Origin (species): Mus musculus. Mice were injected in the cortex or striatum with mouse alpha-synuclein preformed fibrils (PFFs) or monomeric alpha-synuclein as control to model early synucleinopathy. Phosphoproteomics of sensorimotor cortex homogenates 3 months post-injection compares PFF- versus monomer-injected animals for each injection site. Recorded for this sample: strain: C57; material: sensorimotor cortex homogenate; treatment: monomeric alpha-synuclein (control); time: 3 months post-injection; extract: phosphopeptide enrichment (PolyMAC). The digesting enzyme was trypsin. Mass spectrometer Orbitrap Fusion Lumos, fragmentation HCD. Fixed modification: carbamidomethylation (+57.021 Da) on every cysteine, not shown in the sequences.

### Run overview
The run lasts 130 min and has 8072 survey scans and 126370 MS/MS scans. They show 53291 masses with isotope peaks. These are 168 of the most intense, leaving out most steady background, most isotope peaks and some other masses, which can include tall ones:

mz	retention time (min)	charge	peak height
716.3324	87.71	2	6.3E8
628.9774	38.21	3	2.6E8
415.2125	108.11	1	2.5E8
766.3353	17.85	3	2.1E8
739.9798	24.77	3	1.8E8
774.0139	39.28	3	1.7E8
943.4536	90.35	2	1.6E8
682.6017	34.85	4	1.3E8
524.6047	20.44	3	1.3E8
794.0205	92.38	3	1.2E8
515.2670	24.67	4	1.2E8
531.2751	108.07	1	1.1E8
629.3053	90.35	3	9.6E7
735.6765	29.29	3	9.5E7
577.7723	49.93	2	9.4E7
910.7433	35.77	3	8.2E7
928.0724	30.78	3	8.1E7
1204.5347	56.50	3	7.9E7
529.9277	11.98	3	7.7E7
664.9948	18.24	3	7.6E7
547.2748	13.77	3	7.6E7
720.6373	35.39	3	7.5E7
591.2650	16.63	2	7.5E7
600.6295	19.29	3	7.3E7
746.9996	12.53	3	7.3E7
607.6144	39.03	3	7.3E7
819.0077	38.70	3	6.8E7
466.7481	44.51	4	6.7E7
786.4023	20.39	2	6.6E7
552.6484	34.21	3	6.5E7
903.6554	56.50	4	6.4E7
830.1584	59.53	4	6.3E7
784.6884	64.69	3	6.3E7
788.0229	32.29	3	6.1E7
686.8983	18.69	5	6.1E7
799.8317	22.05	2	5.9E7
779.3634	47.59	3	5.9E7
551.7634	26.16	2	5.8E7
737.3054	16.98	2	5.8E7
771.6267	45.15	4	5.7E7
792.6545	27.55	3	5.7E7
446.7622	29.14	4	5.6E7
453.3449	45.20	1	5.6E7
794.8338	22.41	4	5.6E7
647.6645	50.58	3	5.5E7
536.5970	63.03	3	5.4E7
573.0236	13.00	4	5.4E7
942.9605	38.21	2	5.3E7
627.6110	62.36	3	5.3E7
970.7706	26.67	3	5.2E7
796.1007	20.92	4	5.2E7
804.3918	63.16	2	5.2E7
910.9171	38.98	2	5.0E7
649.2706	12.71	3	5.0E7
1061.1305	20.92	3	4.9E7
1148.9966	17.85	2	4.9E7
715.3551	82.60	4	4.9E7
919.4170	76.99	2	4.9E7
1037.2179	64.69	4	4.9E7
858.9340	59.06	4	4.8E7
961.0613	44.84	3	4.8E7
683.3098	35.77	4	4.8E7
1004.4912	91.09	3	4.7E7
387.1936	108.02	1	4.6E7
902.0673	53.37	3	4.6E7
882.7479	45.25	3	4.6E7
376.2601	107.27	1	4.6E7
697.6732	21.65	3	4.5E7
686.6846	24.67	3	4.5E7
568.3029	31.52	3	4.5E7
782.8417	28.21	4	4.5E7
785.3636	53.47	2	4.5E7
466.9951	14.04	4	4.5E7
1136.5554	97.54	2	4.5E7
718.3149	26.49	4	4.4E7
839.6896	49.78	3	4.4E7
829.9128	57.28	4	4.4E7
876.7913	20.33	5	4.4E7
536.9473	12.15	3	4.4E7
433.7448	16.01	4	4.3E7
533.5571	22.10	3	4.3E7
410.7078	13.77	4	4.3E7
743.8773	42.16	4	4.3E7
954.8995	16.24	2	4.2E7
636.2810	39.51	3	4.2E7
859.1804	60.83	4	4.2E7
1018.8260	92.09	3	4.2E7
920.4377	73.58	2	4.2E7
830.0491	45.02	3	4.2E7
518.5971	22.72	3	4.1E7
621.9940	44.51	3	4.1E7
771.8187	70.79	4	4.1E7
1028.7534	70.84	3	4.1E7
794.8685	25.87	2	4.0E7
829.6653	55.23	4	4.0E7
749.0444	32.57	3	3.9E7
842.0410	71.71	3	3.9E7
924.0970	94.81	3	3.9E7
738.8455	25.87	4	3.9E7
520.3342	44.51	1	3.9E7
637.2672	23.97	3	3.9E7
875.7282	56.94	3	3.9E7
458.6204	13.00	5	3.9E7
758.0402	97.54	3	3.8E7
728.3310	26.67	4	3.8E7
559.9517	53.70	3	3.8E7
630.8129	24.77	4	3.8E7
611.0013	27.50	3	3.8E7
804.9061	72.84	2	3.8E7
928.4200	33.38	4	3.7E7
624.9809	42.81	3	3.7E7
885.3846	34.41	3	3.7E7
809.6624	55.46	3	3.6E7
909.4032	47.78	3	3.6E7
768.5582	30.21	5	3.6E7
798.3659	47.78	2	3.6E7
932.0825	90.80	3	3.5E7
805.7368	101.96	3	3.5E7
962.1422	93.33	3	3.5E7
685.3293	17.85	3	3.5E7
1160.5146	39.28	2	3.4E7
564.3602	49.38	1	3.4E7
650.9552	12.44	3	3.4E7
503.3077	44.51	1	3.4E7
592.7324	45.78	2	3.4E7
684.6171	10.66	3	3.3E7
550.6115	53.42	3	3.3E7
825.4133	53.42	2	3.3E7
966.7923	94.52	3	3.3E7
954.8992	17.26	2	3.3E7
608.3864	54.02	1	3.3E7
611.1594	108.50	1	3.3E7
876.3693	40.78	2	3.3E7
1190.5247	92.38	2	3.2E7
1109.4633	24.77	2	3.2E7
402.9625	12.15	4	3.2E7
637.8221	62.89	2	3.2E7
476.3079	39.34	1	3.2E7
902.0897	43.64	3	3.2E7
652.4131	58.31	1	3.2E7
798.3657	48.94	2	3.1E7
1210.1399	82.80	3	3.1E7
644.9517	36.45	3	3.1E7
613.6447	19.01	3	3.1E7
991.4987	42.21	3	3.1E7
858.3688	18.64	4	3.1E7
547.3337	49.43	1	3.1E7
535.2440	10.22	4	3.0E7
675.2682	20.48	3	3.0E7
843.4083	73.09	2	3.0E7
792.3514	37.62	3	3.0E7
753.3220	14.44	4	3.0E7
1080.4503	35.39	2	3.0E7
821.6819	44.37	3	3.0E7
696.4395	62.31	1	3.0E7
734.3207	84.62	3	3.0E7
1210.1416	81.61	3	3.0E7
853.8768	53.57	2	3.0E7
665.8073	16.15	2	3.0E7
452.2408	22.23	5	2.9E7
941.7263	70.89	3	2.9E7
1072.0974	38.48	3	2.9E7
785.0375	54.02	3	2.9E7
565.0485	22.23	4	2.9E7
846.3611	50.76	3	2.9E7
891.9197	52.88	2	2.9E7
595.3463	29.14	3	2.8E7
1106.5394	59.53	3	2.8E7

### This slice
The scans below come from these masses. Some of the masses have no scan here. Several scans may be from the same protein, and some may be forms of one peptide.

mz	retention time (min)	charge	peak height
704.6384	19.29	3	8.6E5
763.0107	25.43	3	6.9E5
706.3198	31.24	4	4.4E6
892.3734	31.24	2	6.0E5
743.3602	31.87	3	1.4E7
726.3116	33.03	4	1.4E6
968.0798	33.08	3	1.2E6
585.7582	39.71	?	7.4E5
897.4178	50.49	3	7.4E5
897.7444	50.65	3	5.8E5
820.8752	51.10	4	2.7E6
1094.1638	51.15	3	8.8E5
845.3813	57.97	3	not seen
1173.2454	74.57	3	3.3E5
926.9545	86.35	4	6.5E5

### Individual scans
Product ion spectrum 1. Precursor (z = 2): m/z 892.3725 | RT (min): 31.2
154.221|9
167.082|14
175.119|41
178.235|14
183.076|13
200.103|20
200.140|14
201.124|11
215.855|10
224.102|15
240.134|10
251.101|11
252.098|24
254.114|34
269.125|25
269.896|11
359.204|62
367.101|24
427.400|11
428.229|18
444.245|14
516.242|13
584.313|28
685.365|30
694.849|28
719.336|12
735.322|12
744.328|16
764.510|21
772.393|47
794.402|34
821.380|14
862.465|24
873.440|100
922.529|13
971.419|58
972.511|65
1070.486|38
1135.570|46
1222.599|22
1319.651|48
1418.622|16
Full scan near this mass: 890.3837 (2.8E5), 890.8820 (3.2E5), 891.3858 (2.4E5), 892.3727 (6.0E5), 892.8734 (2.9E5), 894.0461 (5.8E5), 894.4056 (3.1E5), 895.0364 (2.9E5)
Hits:
1. AQS[Phospho]PSYVTSTGVS[Phospho]PSR (98%)
Identified fragments: 175.119 = y(1), 359.204 = y(3), 971.419 = y(9), 1070.486 = y(10), 200.103 = b(2), 367.101 = b(3), 428.229 = y(4)-H3PO4, 584.313 = y(6)-H3PO4, 685.365 = y(7)-H3PO4, 772.393 = y(8)-H3PO4, 873.440 = y(9)-H3PO4, 972.511 = y(10)-H3PO4, 1135.570 = y(11)-H3PO4, 1222.599 = y(12)-H3PO4, 1319.651 = y(13)-H3PO4, 183.076 = b(2)-NH3, 269.125 = b(3)-H3PO4, 201.124 = int. VT, 251.101 = int. SY

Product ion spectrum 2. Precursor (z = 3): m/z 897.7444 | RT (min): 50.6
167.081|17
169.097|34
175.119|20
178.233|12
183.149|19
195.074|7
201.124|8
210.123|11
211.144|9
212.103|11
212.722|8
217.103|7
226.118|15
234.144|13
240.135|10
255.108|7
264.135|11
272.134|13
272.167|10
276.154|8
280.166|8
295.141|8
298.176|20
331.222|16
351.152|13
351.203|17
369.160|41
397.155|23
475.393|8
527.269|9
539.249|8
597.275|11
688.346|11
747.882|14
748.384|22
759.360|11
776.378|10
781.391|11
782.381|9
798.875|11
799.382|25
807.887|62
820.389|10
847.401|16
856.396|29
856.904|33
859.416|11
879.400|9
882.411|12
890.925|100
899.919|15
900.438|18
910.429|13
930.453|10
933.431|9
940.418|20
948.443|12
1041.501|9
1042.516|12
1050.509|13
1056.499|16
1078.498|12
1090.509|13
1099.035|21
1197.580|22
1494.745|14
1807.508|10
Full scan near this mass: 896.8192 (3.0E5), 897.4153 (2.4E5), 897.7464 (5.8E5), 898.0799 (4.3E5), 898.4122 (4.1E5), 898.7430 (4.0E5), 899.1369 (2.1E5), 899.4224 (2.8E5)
Hits:
1. APISLSQDPS[Phospho]PPLNGSTTSCGPDRR with an M+1 precursor (75%)
2. APIS[Phospho]LSQDPSPPLNGSTTSCGPDRR with an M+1 precursor (10%)
Identified fragments, taking the likeliest candidate: 175.119 = y(1), 331.222 = y(2), 948.443 = y(8), 597.275 = y(11)(2+), 759.360 = y(14)(2+), 807.887 = y(15)(2+), 169.097 = b(2), 798.875 = y(15)-H2O(2+), 799.382 = y(15)-NH3(2+), 890.925 = y(17)-H3PO4(2+), 351.203 = b(4)-H2O, 280.166 = int. PIS-H2O, 298.176 = int. PIS

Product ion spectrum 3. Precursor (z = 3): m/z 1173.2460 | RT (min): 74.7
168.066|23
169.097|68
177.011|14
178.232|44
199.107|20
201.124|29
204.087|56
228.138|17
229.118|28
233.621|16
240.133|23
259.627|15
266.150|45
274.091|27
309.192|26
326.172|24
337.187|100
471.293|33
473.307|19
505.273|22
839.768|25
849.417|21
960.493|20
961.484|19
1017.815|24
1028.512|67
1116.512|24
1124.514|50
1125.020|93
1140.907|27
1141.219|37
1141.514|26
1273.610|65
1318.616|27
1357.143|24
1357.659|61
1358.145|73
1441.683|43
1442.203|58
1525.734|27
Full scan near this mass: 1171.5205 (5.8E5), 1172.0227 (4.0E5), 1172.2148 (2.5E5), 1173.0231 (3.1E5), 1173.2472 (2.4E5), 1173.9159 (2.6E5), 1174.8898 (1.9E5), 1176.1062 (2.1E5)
Hits:
1. DLAPAPAPAPAPSLPGN[Deamidated]LGDGTLSCRPECSGELTK (45%)
Identified fragments: 1125.020 = y(21)(2+), 1273.610 = y(24)(2+), 1357.659 = y(26)(2+), 1441.683 = y(28)(2+), 1525.734 = y(30)(2+), 229.118 = b(2), 1116.512 = y(21)-NH3(2+), 201.124 = a(2), 240.133 = int. APA, 266.150 = int. PAP, 337.187 = int. APAP

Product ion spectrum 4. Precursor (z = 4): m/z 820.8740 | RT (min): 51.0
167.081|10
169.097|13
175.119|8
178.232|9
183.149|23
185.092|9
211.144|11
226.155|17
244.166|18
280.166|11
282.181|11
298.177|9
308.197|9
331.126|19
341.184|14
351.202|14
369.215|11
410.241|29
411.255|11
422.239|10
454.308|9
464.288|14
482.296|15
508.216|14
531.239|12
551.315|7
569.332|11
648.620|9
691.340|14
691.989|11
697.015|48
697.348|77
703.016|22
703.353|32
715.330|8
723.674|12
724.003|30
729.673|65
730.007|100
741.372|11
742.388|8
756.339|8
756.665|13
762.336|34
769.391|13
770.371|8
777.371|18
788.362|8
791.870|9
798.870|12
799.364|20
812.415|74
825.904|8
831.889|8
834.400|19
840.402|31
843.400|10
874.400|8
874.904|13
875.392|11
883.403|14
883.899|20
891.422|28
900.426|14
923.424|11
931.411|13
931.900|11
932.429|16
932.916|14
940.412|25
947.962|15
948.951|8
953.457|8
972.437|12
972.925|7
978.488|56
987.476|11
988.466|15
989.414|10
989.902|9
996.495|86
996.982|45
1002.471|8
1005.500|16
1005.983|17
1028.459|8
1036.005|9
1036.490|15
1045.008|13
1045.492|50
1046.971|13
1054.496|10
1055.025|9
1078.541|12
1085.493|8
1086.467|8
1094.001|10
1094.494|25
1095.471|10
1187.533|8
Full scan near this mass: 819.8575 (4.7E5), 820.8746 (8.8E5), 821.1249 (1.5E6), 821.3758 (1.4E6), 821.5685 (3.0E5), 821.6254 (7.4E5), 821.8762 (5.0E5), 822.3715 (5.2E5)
Hits:
1. APISLSQDPSPPLNGSTTS[Phospho]CGPDRRTPS[Phospho]PK (20%)
2. APISLSQDPSPPLNGS[Phospho]TTSCGPDRRTPS[Phospho]PK (15%)
3. APISLSQDPS[Phospho]PPLNGSTTSCGPDRRTPS[Phospho]PK (15%)
4. APISLSQDPSPPLNGSTT[Phospho]SCGPDRRTPS[Phospho]PK (10%)
Identified fragments, taking the likeliest candidate: 244.166 = y(2), 508.216 = y(4), 1036.490 = y(8), 989.414 = y(17)(2+), 762.336 = y(20)(3+), 169.097 = b(2), 282.181 = b(3), 369.215 = b(4), 482.296 = b(5), 569.332 = b(6), 812.415 = b(8), 996.495 = b(10), 891.422 = b(25)(3+), 226.155 = y(2)-H2O, 410.241 = y(4)-H3PO4, 883.403 = y(16)-H3PO4(2+), 940.412 = y(17)-H3PO4(2+), 1045.492 = y(19)-H3PO4(2+), 1094.001 = y(20)-H3PO4(2+), 351.202 = b(4)-H2O, 464.288 = b(5)-H2O, 551.315 = b(6)-H2O, 978.488 = b(10)-H2O, 280.166 = int. PIS-H2O, 298.177 = int. PIS, 308.197 = int. PPL, 331.126 = int. SQD, 422.239 = int. PPLN, 883.899 = y(16)-H3PO4(2+) M+1, 1094.494 = y(20)-H3PO4(2+) M+1

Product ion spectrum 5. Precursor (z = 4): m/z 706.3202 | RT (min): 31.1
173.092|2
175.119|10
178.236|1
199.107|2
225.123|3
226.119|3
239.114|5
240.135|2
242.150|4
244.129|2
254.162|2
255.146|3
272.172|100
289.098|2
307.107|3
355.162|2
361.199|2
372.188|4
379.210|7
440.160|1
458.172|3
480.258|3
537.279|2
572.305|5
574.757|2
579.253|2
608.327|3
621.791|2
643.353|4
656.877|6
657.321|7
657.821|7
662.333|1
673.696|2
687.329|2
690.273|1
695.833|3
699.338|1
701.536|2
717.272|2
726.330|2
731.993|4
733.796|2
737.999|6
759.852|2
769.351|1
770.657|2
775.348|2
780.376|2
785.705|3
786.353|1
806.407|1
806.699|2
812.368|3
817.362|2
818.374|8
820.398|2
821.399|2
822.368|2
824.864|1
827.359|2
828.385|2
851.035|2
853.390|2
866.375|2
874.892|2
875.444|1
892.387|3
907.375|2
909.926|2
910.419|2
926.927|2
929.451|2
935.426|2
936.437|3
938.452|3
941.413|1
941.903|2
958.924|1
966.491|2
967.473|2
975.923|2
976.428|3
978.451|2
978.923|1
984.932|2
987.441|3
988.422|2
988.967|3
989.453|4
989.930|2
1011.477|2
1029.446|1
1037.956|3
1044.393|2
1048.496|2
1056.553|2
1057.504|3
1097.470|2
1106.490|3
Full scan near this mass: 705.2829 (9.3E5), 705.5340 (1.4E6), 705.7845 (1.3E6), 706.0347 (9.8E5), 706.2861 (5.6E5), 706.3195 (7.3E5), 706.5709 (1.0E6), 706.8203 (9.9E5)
Hits:
1. LQHTGPADDGATRS[Phospho]PS[Phospho]IDSIQKDPR (60%)
2. LQHTGPADDGAT[Phospho]RS[Phospho]PSIDSIQKDPR (25%)
3. LQHTGPADDGAT[Phospho]RSPS[Phospho]IDSIQKDPR (10%)
Identified fragments, taking the likeliest candidate: 175.119 = y(1), 272.172 = y(2), 643.353 = y(5), 242.150 = b(2), 379.210 = b(3), 480.258 = b(4), 537.279 = b(5), 820.398 = b(8), 935.426 = b(9), 851.035 = b(23)(3+), 254.162 = y(2)-H2O, 255.146 = y(2)-NH3, 225.123 = b(2)-NH3, 361.199 = b(3)-H2O, 827.359 = b(16)-H3PO4(2+), 941.413 = b(18)-H3PO4(2+), 984.932 = b(19)-H3PO4(2+), 173.092 = int. AT, 226.119 = int. GPA, 239.114 = int. HT, 244.129 = int. KD, 372.188 = int. QKD, 821.399 = b(8) M+1

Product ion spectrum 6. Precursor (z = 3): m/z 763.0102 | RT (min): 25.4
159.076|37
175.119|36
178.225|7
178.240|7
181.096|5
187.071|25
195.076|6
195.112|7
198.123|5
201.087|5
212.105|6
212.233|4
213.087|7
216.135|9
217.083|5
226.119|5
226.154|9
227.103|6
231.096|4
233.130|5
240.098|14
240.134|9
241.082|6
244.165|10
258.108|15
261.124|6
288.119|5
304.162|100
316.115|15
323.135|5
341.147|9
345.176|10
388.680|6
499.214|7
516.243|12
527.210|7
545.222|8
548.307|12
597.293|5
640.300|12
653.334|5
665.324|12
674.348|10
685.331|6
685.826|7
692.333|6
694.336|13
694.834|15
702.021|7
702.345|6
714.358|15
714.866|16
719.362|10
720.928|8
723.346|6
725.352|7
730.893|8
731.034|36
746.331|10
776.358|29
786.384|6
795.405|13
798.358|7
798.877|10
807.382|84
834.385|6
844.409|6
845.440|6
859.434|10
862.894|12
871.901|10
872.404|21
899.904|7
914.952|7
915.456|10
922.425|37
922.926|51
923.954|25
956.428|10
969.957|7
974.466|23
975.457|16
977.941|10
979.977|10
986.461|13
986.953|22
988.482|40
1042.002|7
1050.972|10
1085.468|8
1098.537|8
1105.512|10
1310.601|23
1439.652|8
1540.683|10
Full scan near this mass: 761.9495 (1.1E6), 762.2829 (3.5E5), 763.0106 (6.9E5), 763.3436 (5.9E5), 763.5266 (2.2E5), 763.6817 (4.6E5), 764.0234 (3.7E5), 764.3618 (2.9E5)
Hits:
1. DAEQTEPEQREPTPYPDER (99%)
Identified fragments: 175.119 = y(1), 304.162 = y(2), 516.243 = y(4), 776.358 = y(6), 388.680 = y(6)(2+), 974.466 = y(8), 694.336 = y(11)(2+), 807.382 = y(13)(2+), 871.901 = y(14)(2+), 922.425 = y(15)(2+), 986.461 = y(16)(2+), 1050.972 = y(17)(2+), 187.071 = b(2), 316.115 = b(3), 545.222 = b(5), 499.214 = y(4)-NH3, 685.331 = y(11)-H2O(2+), 685.826 = y(11)-NH3(2+), 798.877 = y(13)-NH3(2+), 862.894 = y(14)-H2O(2+), 977.941 = y(16)-NH3(2+), 527.210 = b(5)-H2O, 159.076 = a(2), 288.119 = a(3), 201.087 = int. AE, 213.087 = int. PD, 227.103 = int. EP, 231.096 = int. TE, 233.130 = int. PY-CO, 240.098 = int. EQ-H2O, 258.108 = int. EQ, 261.124 = int. PY, 694.834 = y(11)(2+) M+1, 922.926 = y(15)(2+) M+1

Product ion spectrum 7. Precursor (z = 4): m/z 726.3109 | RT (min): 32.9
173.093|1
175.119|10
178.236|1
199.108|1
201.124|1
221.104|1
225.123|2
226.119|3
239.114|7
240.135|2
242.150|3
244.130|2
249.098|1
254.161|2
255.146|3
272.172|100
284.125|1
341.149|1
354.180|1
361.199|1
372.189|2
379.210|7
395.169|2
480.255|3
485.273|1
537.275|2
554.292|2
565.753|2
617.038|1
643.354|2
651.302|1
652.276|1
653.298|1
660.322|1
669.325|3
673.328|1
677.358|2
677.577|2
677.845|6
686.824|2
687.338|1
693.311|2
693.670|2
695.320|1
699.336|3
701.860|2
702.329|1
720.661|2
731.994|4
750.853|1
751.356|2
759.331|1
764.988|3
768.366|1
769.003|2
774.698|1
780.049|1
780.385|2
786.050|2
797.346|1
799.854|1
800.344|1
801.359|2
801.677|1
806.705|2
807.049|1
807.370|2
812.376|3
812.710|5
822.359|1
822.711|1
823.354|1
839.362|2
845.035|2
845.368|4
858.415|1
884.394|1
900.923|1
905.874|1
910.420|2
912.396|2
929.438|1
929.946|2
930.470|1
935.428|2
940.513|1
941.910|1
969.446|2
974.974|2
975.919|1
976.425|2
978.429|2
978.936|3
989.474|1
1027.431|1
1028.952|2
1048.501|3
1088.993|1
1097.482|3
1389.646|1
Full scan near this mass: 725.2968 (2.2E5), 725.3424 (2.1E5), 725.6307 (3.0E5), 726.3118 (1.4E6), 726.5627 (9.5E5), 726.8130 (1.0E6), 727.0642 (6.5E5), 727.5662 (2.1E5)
Hits:
1. LQHTGPADDGATRS[Phospho]PS[Phospho]IDS[Phospho]IQKDPR (45%)
2. LQHTGPADDGAT[Phospho]RS[Phospho]PS[Phospho]IDSIQKDPR (15%)
3. LQHTGPADDGAT[Phospho]RS[Phospho]PSIDS[Phospho]IQKDPR (15%)
4. LQHTGPADDGAT[Phospho]RSPS[Phospho]IDS[Phospho]IQKDPR (5%)
Identified fragments, taking the likeliest candidate: 175.119 = y(1), 272.172 = y(2), 643.354 = y(5), 242.150 = b(2), 379.210 = b(3), 480.255 = b(4), 537.275 = b(5), 935.428 = b(9), 839.362 = b(22)(3+), 254.161 = y(2)-H2O, 255.146 = y(2)-NH3, 225.123 = b(2)-NH3, 361.199 = b(3)-H2O, 1389.646 = b(14)-H3PO4, 695.320 = b(14)-H3PO4(2+), 173.093 = int. AT, 221.104 = int. HT-H2O, 226.119 = int. GPA, 239.114 = int. HT, 244.130 = int. KD, 284.125 = int. PAD, 372.189 = int. QKD, 485.273 = int. IQKD

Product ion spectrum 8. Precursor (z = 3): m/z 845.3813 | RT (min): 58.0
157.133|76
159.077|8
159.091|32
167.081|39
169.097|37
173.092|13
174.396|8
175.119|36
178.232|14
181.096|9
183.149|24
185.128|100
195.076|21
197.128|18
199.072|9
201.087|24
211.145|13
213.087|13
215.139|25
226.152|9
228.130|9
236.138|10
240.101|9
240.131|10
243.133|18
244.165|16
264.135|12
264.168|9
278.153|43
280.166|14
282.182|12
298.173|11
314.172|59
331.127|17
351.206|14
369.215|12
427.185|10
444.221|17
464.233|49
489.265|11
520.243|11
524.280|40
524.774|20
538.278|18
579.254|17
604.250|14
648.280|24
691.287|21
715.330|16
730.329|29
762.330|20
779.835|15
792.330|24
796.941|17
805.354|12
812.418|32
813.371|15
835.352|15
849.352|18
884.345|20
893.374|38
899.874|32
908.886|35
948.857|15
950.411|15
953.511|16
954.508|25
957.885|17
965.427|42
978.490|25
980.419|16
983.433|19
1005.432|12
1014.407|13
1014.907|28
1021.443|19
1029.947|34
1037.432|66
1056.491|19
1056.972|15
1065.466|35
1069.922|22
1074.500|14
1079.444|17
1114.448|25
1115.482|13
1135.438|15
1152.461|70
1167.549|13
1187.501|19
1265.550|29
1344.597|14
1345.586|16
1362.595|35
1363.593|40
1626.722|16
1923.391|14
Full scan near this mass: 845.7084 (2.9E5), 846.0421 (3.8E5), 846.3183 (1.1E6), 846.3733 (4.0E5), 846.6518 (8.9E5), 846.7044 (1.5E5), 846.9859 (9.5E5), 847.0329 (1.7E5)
Hits:
1. APISLSQDPS[Phospho]PPLNGSTTSCGPDR (95%)
Identified fragments: 175.119 = y(1), 444.221 = y(4), 604.250 = y(5), 691.287 = y(6), 792.330 = y(7), 893.374 = y(8), 980.419 = y(9), 1037.432 = y(10), 169.097 = b(2), 282.182 = b(3), 369.215 = b(4), 812.418 = b(8), 1344.597 = y(13)-NH3, 264.168 = b(3)-H2O, 351.206 = b(4)-H2O, 978.490 = b(10)-H3PO4

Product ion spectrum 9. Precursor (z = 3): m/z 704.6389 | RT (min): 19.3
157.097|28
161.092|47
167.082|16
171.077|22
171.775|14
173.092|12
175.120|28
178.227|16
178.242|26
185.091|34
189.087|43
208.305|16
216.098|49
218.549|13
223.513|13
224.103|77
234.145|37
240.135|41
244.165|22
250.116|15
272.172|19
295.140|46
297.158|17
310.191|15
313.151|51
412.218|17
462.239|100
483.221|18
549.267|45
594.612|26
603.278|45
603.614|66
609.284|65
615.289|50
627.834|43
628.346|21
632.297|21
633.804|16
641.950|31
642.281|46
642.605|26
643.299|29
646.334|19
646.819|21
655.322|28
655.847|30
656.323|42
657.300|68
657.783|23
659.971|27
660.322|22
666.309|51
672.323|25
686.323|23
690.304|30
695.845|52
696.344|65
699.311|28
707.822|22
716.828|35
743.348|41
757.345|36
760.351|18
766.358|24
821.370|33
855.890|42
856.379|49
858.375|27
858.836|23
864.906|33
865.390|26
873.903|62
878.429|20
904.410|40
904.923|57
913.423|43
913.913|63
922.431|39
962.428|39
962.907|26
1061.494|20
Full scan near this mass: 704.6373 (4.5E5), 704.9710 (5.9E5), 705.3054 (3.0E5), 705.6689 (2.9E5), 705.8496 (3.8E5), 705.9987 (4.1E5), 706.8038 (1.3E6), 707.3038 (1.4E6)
Hits:
1. STPSQVTS[Phospho]EEKDGHSPMSK (40%)
2. STPS[Phospho]QVTSEEKDGHSPMSK (25%)
3. STPSQVT[Phospho]SEEKDGHSPMSK (15%)
4. ST[Phospho]PSQVTSEEKDGHSPMSK (10%)
Identified fragments, taking the likeliest candidate: 234.145 = y(2), 462.239 = y(4), 549.267 = y(5), 686.323 = y(6), 743.348 = y(7), 858.375 = y(8), 962.428 = y(17)(2+), 189.087 = b(2), 657.300 = y(12)-H3PO4(2+), 707.822 = y(13)-H3PO4(2+), 757.345 = y(14)-H3PO4(2+), 821.370 = y(15)-H3PO4(2+), 864.906 = y(16)-H3PO4(2+), 913.423 = y(17)-H3PO4(2+), 171.077 = b(2)-H2O, 483.221 = b(5)-H2O, 161.092 = a(2), 295.140 = int. PSQ-H2O, 313.151 = int. PSQ, 412.218 = int. PSQV

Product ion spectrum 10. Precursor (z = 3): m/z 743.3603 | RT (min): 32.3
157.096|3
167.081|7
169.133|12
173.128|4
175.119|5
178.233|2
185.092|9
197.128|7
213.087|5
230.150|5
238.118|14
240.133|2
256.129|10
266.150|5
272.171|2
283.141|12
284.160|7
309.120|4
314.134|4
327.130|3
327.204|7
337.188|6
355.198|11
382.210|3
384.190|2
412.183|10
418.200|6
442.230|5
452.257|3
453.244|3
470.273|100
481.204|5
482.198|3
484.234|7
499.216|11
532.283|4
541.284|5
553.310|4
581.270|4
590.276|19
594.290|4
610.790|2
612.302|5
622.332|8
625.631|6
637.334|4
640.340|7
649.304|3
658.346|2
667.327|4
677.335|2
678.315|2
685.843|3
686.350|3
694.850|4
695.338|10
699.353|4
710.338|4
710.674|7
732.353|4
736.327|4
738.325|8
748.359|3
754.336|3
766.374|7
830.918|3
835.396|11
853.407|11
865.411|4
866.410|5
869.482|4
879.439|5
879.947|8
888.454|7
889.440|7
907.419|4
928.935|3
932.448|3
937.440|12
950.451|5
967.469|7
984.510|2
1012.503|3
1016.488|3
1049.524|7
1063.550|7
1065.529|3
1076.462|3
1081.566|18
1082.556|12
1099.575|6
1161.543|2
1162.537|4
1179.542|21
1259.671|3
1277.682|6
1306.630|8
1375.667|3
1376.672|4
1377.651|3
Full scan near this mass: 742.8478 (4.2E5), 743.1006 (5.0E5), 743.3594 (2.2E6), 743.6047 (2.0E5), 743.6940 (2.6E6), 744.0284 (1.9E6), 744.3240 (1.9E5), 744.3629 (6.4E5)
Hits:
1. VPSAPGQESPVPDTKST[Phospho]PPTR (75%)
2. VPSAPGQESPVPDTKS[Phospho]TPPTR (20%)
Identified fragments, taking the likeliest candidate: 175.119 = y(1), 470.273 = y(4), 738.325 = y(6), 866.410 = y(7), 967.469 = y(8), 484.234 = y(8)(2+), 1179.542 = y(10), 590.276 = y(10)(2+), 1375.667 = y(12), 937.440 = y(17)(2+), 1016.488 = y(19)(2+), 710.338 = y(20)(3+), 197.128 = b(2), 284.160 = b(3), 355.198 = b(4), 452.257 = b(5), 637.334 = b(7), 766.374 = b(8), 853.407 = b(9), 950.451 = b(10), 1049.524 = b(11), 453.244 = y(4)-NH3, 553.310 = y(5)-H3PO4, 640.340 = y(6)-H3PO4, 869.482 = y(8)-H3PO4, 984.510 = y(9)-H3PO4, 1081.566 = y(10)-H3PO4, 1161.543 = y(10)-H2O, 541.284 = y(10)-H3PO4(2+), 581.270 = y(10)-H2O(2+), 1277.682 = y(12)-H3PO4, 888.454 = y(17)-H3PO4(2+), 928.935 = y(17)-NH3(2+), 266.150 = b(3)-H2O, 337.188 = b(4)-H2O, 748.359 = b(8)-H2O, 835.396 = b(9)-H2O, 932.448 = b(10)-H2O, 830.918 = b(17)-H3PO4(2+), 879.439 = b(18)-H3PO4(2+), 169.133 = a(2), 327.204 = a(4), 157.096 = int. PS-CO, 167.081 = int. PS-H2O, 185.092 = int. PS, 213.087 = int. PD, 230.150 = int. TK, 238.118 = int. PSA-H2O, 256.129 = int. PSA, 283.141 = int. PGQ, 314.134 = int. ESP, 412.183 = int. PGQE, 442.230 = int. PDTK, 499.216 = int. PGQES, 710.674 = y(20)(3+) M+1, 879.947 = b(18)-H3PO4(2+) M+1, 1376.672 = y(12) M+1

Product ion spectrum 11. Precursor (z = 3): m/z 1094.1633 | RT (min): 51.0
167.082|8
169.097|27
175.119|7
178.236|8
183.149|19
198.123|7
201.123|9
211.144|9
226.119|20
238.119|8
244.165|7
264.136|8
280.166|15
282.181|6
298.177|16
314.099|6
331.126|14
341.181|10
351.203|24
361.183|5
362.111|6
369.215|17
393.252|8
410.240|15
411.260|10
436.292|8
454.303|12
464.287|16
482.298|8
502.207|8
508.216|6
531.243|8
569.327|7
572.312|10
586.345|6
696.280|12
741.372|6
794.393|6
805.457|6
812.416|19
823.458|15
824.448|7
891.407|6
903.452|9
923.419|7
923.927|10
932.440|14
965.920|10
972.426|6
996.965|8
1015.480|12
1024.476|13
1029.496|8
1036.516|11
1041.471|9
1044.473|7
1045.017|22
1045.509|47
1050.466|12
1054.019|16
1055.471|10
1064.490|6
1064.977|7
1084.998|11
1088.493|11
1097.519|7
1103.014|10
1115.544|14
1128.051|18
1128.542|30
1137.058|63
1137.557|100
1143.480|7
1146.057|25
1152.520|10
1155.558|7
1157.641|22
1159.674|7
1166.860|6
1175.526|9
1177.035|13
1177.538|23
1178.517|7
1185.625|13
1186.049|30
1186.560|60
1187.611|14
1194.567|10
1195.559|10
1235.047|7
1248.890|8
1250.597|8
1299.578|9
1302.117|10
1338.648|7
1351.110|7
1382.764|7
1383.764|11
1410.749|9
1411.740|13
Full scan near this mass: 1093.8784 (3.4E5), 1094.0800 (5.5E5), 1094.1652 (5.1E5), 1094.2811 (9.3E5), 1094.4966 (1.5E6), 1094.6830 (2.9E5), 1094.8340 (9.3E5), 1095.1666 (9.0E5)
Compared with scan 8, this peptide measures about 746.35 Da heavier. Shared peaks include scan 8's b(2), b(3), b(4) and b(8).
Hits:
1. APISLSQDPS[Phospho]PPLNGSTTSCGPDRRTPS[Phospho]PK (75%)
Identified fragments: 244.165 = y(2), 508.216 = y(4), 1103.014 = y(20)(2+), 1235.047 = y(22)(2+), 169.097 = b(2), 282.181 = b(3), 369.215 = b(4), 482.298 = b(5), 569.327 = b(6), 812.416 = b(8), 410.240 = y(4)-H3PO4, 903.452 = y(7)-H2O, 1115.544 = y(9)-H2O, 996.965 = y(18)-H2O(2+), 1054.019 = y(20)-H3PO4(2+), 1186.049 = y(22)-H3PO4(2+), 1351.110 = y(25)-H3PO4(2+), 351.203 = b(4)-H2O, 464.287 = b(5)-H2O, 794.393 = b(8)-H2O, 454.303 = a(5), 1088.493 = precursor-NH3(3+), 280.166 = int. PIS-H2O, 298.177 = int. PIS, 331.126 = int. SQD, 362.111 = int. PS[Phospho]P, 411.260 = int. PISL, 1186.560 = y(22)-H3PO4(2+) M+1

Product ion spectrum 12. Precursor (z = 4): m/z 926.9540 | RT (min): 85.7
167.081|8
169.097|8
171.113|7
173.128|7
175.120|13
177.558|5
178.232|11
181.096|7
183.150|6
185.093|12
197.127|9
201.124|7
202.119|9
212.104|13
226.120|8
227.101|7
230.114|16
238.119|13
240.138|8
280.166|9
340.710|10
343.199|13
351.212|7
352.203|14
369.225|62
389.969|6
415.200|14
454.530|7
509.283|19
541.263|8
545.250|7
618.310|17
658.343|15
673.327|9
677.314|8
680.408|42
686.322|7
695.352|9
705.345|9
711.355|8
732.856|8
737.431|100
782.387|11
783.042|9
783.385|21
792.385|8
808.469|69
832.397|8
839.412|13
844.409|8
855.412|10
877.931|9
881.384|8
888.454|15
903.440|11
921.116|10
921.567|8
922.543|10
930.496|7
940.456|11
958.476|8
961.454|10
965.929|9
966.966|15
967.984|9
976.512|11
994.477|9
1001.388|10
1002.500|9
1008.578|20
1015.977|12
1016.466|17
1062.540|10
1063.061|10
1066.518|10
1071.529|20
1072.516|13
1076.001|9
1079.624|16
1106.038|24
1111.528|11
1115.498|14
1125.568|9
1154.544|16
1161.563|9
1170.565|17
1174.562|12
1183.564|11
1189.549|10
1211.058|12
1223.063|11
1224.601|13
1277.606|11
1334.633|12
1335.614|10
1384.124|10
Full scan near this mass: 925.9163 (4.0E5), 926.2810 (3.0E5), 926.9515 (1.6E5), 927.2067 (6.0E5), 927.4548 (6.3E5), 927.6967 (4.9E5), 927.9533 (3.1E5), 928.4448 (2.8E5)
Hits:
1. SAEKELSSAVSPPNLHSDTPTFSY[Phospho]ASLAGPTIPPR (30%)
2. SAEKELSSAVS[Phospho]PPNLHSDTPTFSYASLAGPTIPPR (20%)
3. SAEKELSSAVSPPNLHSDT[Phospho]PTFSYASLAGPTIPPR (15%)
4. SAEKELSSAVSPPNLHS[Phospho]DTPTFSYASLAGPTIPPR (10%)
Identified fragments, taking the likeliest candidate: 175.120 = y(1), 369.225 = y(3), 680.408 = y(6), 340.710 = y(6)(2+), 737.431 = y(7), 808.469 = y(8), 921.567 = y(9), 1008.578 = y(10), 1079.624 = y(11), 705.345 = y(13)(2+), 877.931 = y(16)(2+), 1154.544 = y(21)(2+), 958.476 = y(27)(3+), 545.250 = b(5), 658.343 = b(6), 832.397 = b(8), 903.440 = b(9), 1002.500 = b(10), 351.212 = y(3)-H2O, 352.203 = y(3)-NH3, 1071.529 = b(11)-H2O, 1072.516 = b(11)-NH3, 966.966 = b(19)-H2O(2+), 1015.977 = b(20)-NH3(2+), 1066.518 = b(21)-NH3(2+), 1183.564 = b(23)-NH3(2+), 1384.124 = b(26)-NH3(2+), 167.081 = int. SP-H2O, 171.113 = int. AV, 173.128 = int. LS-CO, 185.093 = int. SP, 201.124 = int. LS, 212.104 = int. PN, 226.120 = int. AGP, 343.199 = int. ASLA

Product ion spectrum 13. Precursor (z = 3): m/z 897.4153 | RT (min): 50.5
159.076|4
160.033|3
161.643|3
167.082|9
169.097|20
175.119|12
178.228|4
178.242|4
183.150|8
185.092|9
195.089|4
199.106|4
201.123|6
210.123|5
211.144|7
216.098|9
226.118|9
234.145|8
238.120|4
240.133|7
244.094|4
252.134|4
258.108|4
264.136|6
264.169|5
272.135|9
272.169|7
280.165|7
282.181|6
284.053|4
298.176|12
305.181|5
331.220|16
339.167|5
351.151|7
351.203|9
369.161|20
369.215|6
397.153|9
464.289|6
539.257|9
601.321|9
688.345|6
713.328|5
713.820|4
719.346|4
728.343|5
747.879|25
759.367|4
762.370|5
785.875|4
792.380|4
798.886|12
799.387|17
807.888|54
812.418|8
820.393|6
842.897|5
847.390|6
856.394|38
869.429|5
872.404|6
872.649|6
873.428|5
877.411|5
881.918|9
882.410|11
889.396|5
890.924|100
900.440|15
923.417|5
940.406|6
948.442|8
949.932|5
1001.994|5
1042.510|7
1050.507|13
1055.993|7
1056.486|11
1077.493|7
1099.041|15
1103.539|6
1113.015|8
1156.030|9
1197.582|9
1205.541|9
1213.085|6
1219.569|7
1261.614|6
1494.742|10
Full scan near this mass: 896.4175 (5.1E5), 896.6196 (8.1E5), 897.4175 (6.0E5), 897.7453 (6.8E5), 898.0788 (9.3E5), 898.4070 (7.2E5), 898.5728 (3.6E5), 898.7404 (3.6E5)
Compared with scan 8, the neutral mass is about 156.10 Da heavier. Recurring here: that scan's b(2), b(3), b(4), b(8) and y(1). Shifted by that mass: scan 8's y(6) to 847.390 (y(7) here), y(7) to 948.442 (y(8) here).
Hits:
1. APISLSQDPS[Phospho]PPLNGSTTSCGPDRR (90%)
Identified fragments: 175.119 = y(1), 331.220 = y(2), 847.390 = y(7), 948.442 = y(8), 759.367 = y(14)(2+), 807.888 = y(15)(2+), 169.097 = b(2), 282.181 = b(3), 369.215 = b(4), 812.418 = b(8), 798.886 = y(15)-H2O(2+), 799.387 = y(15)-NH3(2+), 890.924 = y(17)-H3PO4(2+), 1055.993 = y(20)-H3PO4(2+), 1156.030 = y(22)-H3PO4(2+), 264.169 = b(3)-H2O, 351.203 = b(4)-H2O, 464.289 = b(5)-H2O, 280.165 = int. PIS-H2O, 298.176 = int. PIS, 1056.486 = y(20)-H3PO4(2+) M+1

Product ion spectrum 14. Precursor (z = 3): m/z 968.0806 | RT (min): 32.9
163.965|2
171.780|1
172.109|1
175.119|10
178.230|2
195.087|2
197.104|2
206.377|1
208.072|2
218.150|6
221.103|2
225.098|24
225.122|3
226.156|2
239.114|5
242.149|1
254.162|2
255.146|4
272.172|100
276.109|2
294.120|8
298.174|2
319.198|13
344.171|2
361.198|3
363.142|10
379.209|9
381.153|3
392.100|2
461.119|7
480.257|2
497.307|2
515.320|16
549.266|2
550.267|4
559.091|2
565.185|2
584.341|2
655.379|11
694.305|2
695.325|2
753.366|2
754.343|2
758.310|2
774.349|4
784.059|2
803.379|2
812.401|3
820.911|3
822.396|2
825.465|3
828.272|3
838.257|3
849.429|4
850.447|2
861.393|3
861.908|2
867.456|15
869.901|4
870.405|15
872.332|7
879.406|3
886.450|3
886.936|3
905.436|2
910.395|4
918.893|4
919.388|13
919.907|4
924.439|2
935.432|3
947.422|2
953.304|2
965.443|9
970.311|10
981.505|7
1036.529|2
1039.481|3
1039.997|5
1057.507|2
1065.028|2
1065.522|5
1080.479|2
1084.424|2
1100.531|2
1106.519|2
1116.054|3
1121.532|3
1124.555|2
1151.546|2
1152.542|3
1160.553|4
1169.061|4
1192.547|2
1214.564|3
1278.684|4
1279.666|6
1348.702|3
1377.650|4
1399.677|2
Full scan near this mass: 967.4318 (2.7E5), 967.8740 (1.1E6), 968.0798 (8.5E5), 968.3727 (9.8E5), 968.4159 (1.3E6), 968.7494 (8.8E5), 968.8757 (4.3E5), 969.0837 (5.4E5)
Hits:
1. LQHTGPADDGATRS[Phospho]PS[Phospho]IDS[Phospho]IQKDPR (65%)
2. LQHTGPADDGAT[Phospho]RS[Phospho]PSIDS[Phospho]IQKDPR (10%)
3. LQHTGPADDGAT[Phospho]RSPS[Phospho]IDS[Phospho]IQKDPR (5%)
Identified fragments, taking the likeliest candidate: 175.119 = y(1), 272.172 = y(2), 1151.546 = y(9), 242.149 = b(2), 379.209 = b(3), 480.257 = b(4), 254.162 = y(2)-H2O, 255.146 = y(2)-NH3, 825.465 = y(7)-H3PO4, 225.122 = b(2)-NH3, 361.198 = b(3)-H2O, 695.325 = b(14)-H3PO4(2+), 1152.542 = y(9) M+1

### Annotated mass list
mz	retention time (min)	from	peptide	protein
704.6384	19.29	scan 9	STPSQVTS[Phospho]EEKDGHSPMSK (site uncertain)	Map1a
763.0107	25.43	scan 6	DAEQTEPEQREPTPYPDER	Map1a
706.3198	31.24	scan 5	LQHTGPADDGATRS[Phospho]PS[Phospho]IDSIQKDPR (site uncertain)	Pkp4
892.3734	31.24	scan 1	AQS[Phospho]PSYVTSTGVS[Phospho]PSR	Pkp4
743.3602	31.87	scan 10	VPSAPGQESPVPDTKST[Phospho]PPTR (site uncertain)	Map1a
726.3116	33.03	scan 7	LQHTGPADDGATRS[Phospho]PS[Phospho]IDS[Phospho]IQKDPR (only a guess)	Pkp4, if the peptide is right
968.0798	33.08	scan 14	LQHTGPADDGATRS[Phospho]PS[Phospho]IDS[Phospho]IQKDPR (site uncertain)	Pkp4
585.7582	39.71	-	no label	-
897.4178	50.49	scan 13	APISLSQDPS[Phospho]PPLNGSTTSCGPDRR	Map1a
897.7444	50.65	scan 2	APISLSQDPS[Phospho]PPLNGSTTSCGPDRR with an M+1 precursor (uncertain)	Map1a, if the peptide is right
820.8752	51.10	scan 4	APISLSQDPSPPLNGSTTS[Phospho]CGPDRRTPS[Phospho]PK (only a guess)	Map1a, if the peptide is right
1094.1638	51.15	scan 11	APISLSQDPS[Phospho]PPLNGSTTSCGPDRRTPS[Phospho]PK (uncertain)	Map1a, if the peptide is right
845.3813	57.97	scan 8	APISLSQDPS[Phospho]PPLNGSTTSCGPDR	Map1a
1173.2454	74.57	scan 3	DLAPAPAPAPAPSLPGN[Deamidated]LGDGTLSCRPECSGELTK (only a guess)	Map1a, if the peptide is right
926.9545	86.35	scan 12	SAEKELSSAVSPPNLHSDTPTFSY[Phospho]ASLAGPTIPPR (only a guess)	Map1a, if the peptide is right

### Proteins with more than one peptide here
- Scans 1, 5 and 14: 2 peptides of Plakophilin-4 (Pkp4, Q68FH0). These scans cover residues 218-233 and 496-520 of its 1190 residues. Scan 7 may belong here too.
- Scans 6, 8, 9, 10 and 13: 5 peptides of Microtubule-associated protein 1A (Map1a, Q9QYR6). These scans cover residues 1781-1801, 1916-1934, 2039-2063 and 2623-2641 of its 2776 residues. Scans 2, 3, 4, 11 and 12 may belong here too.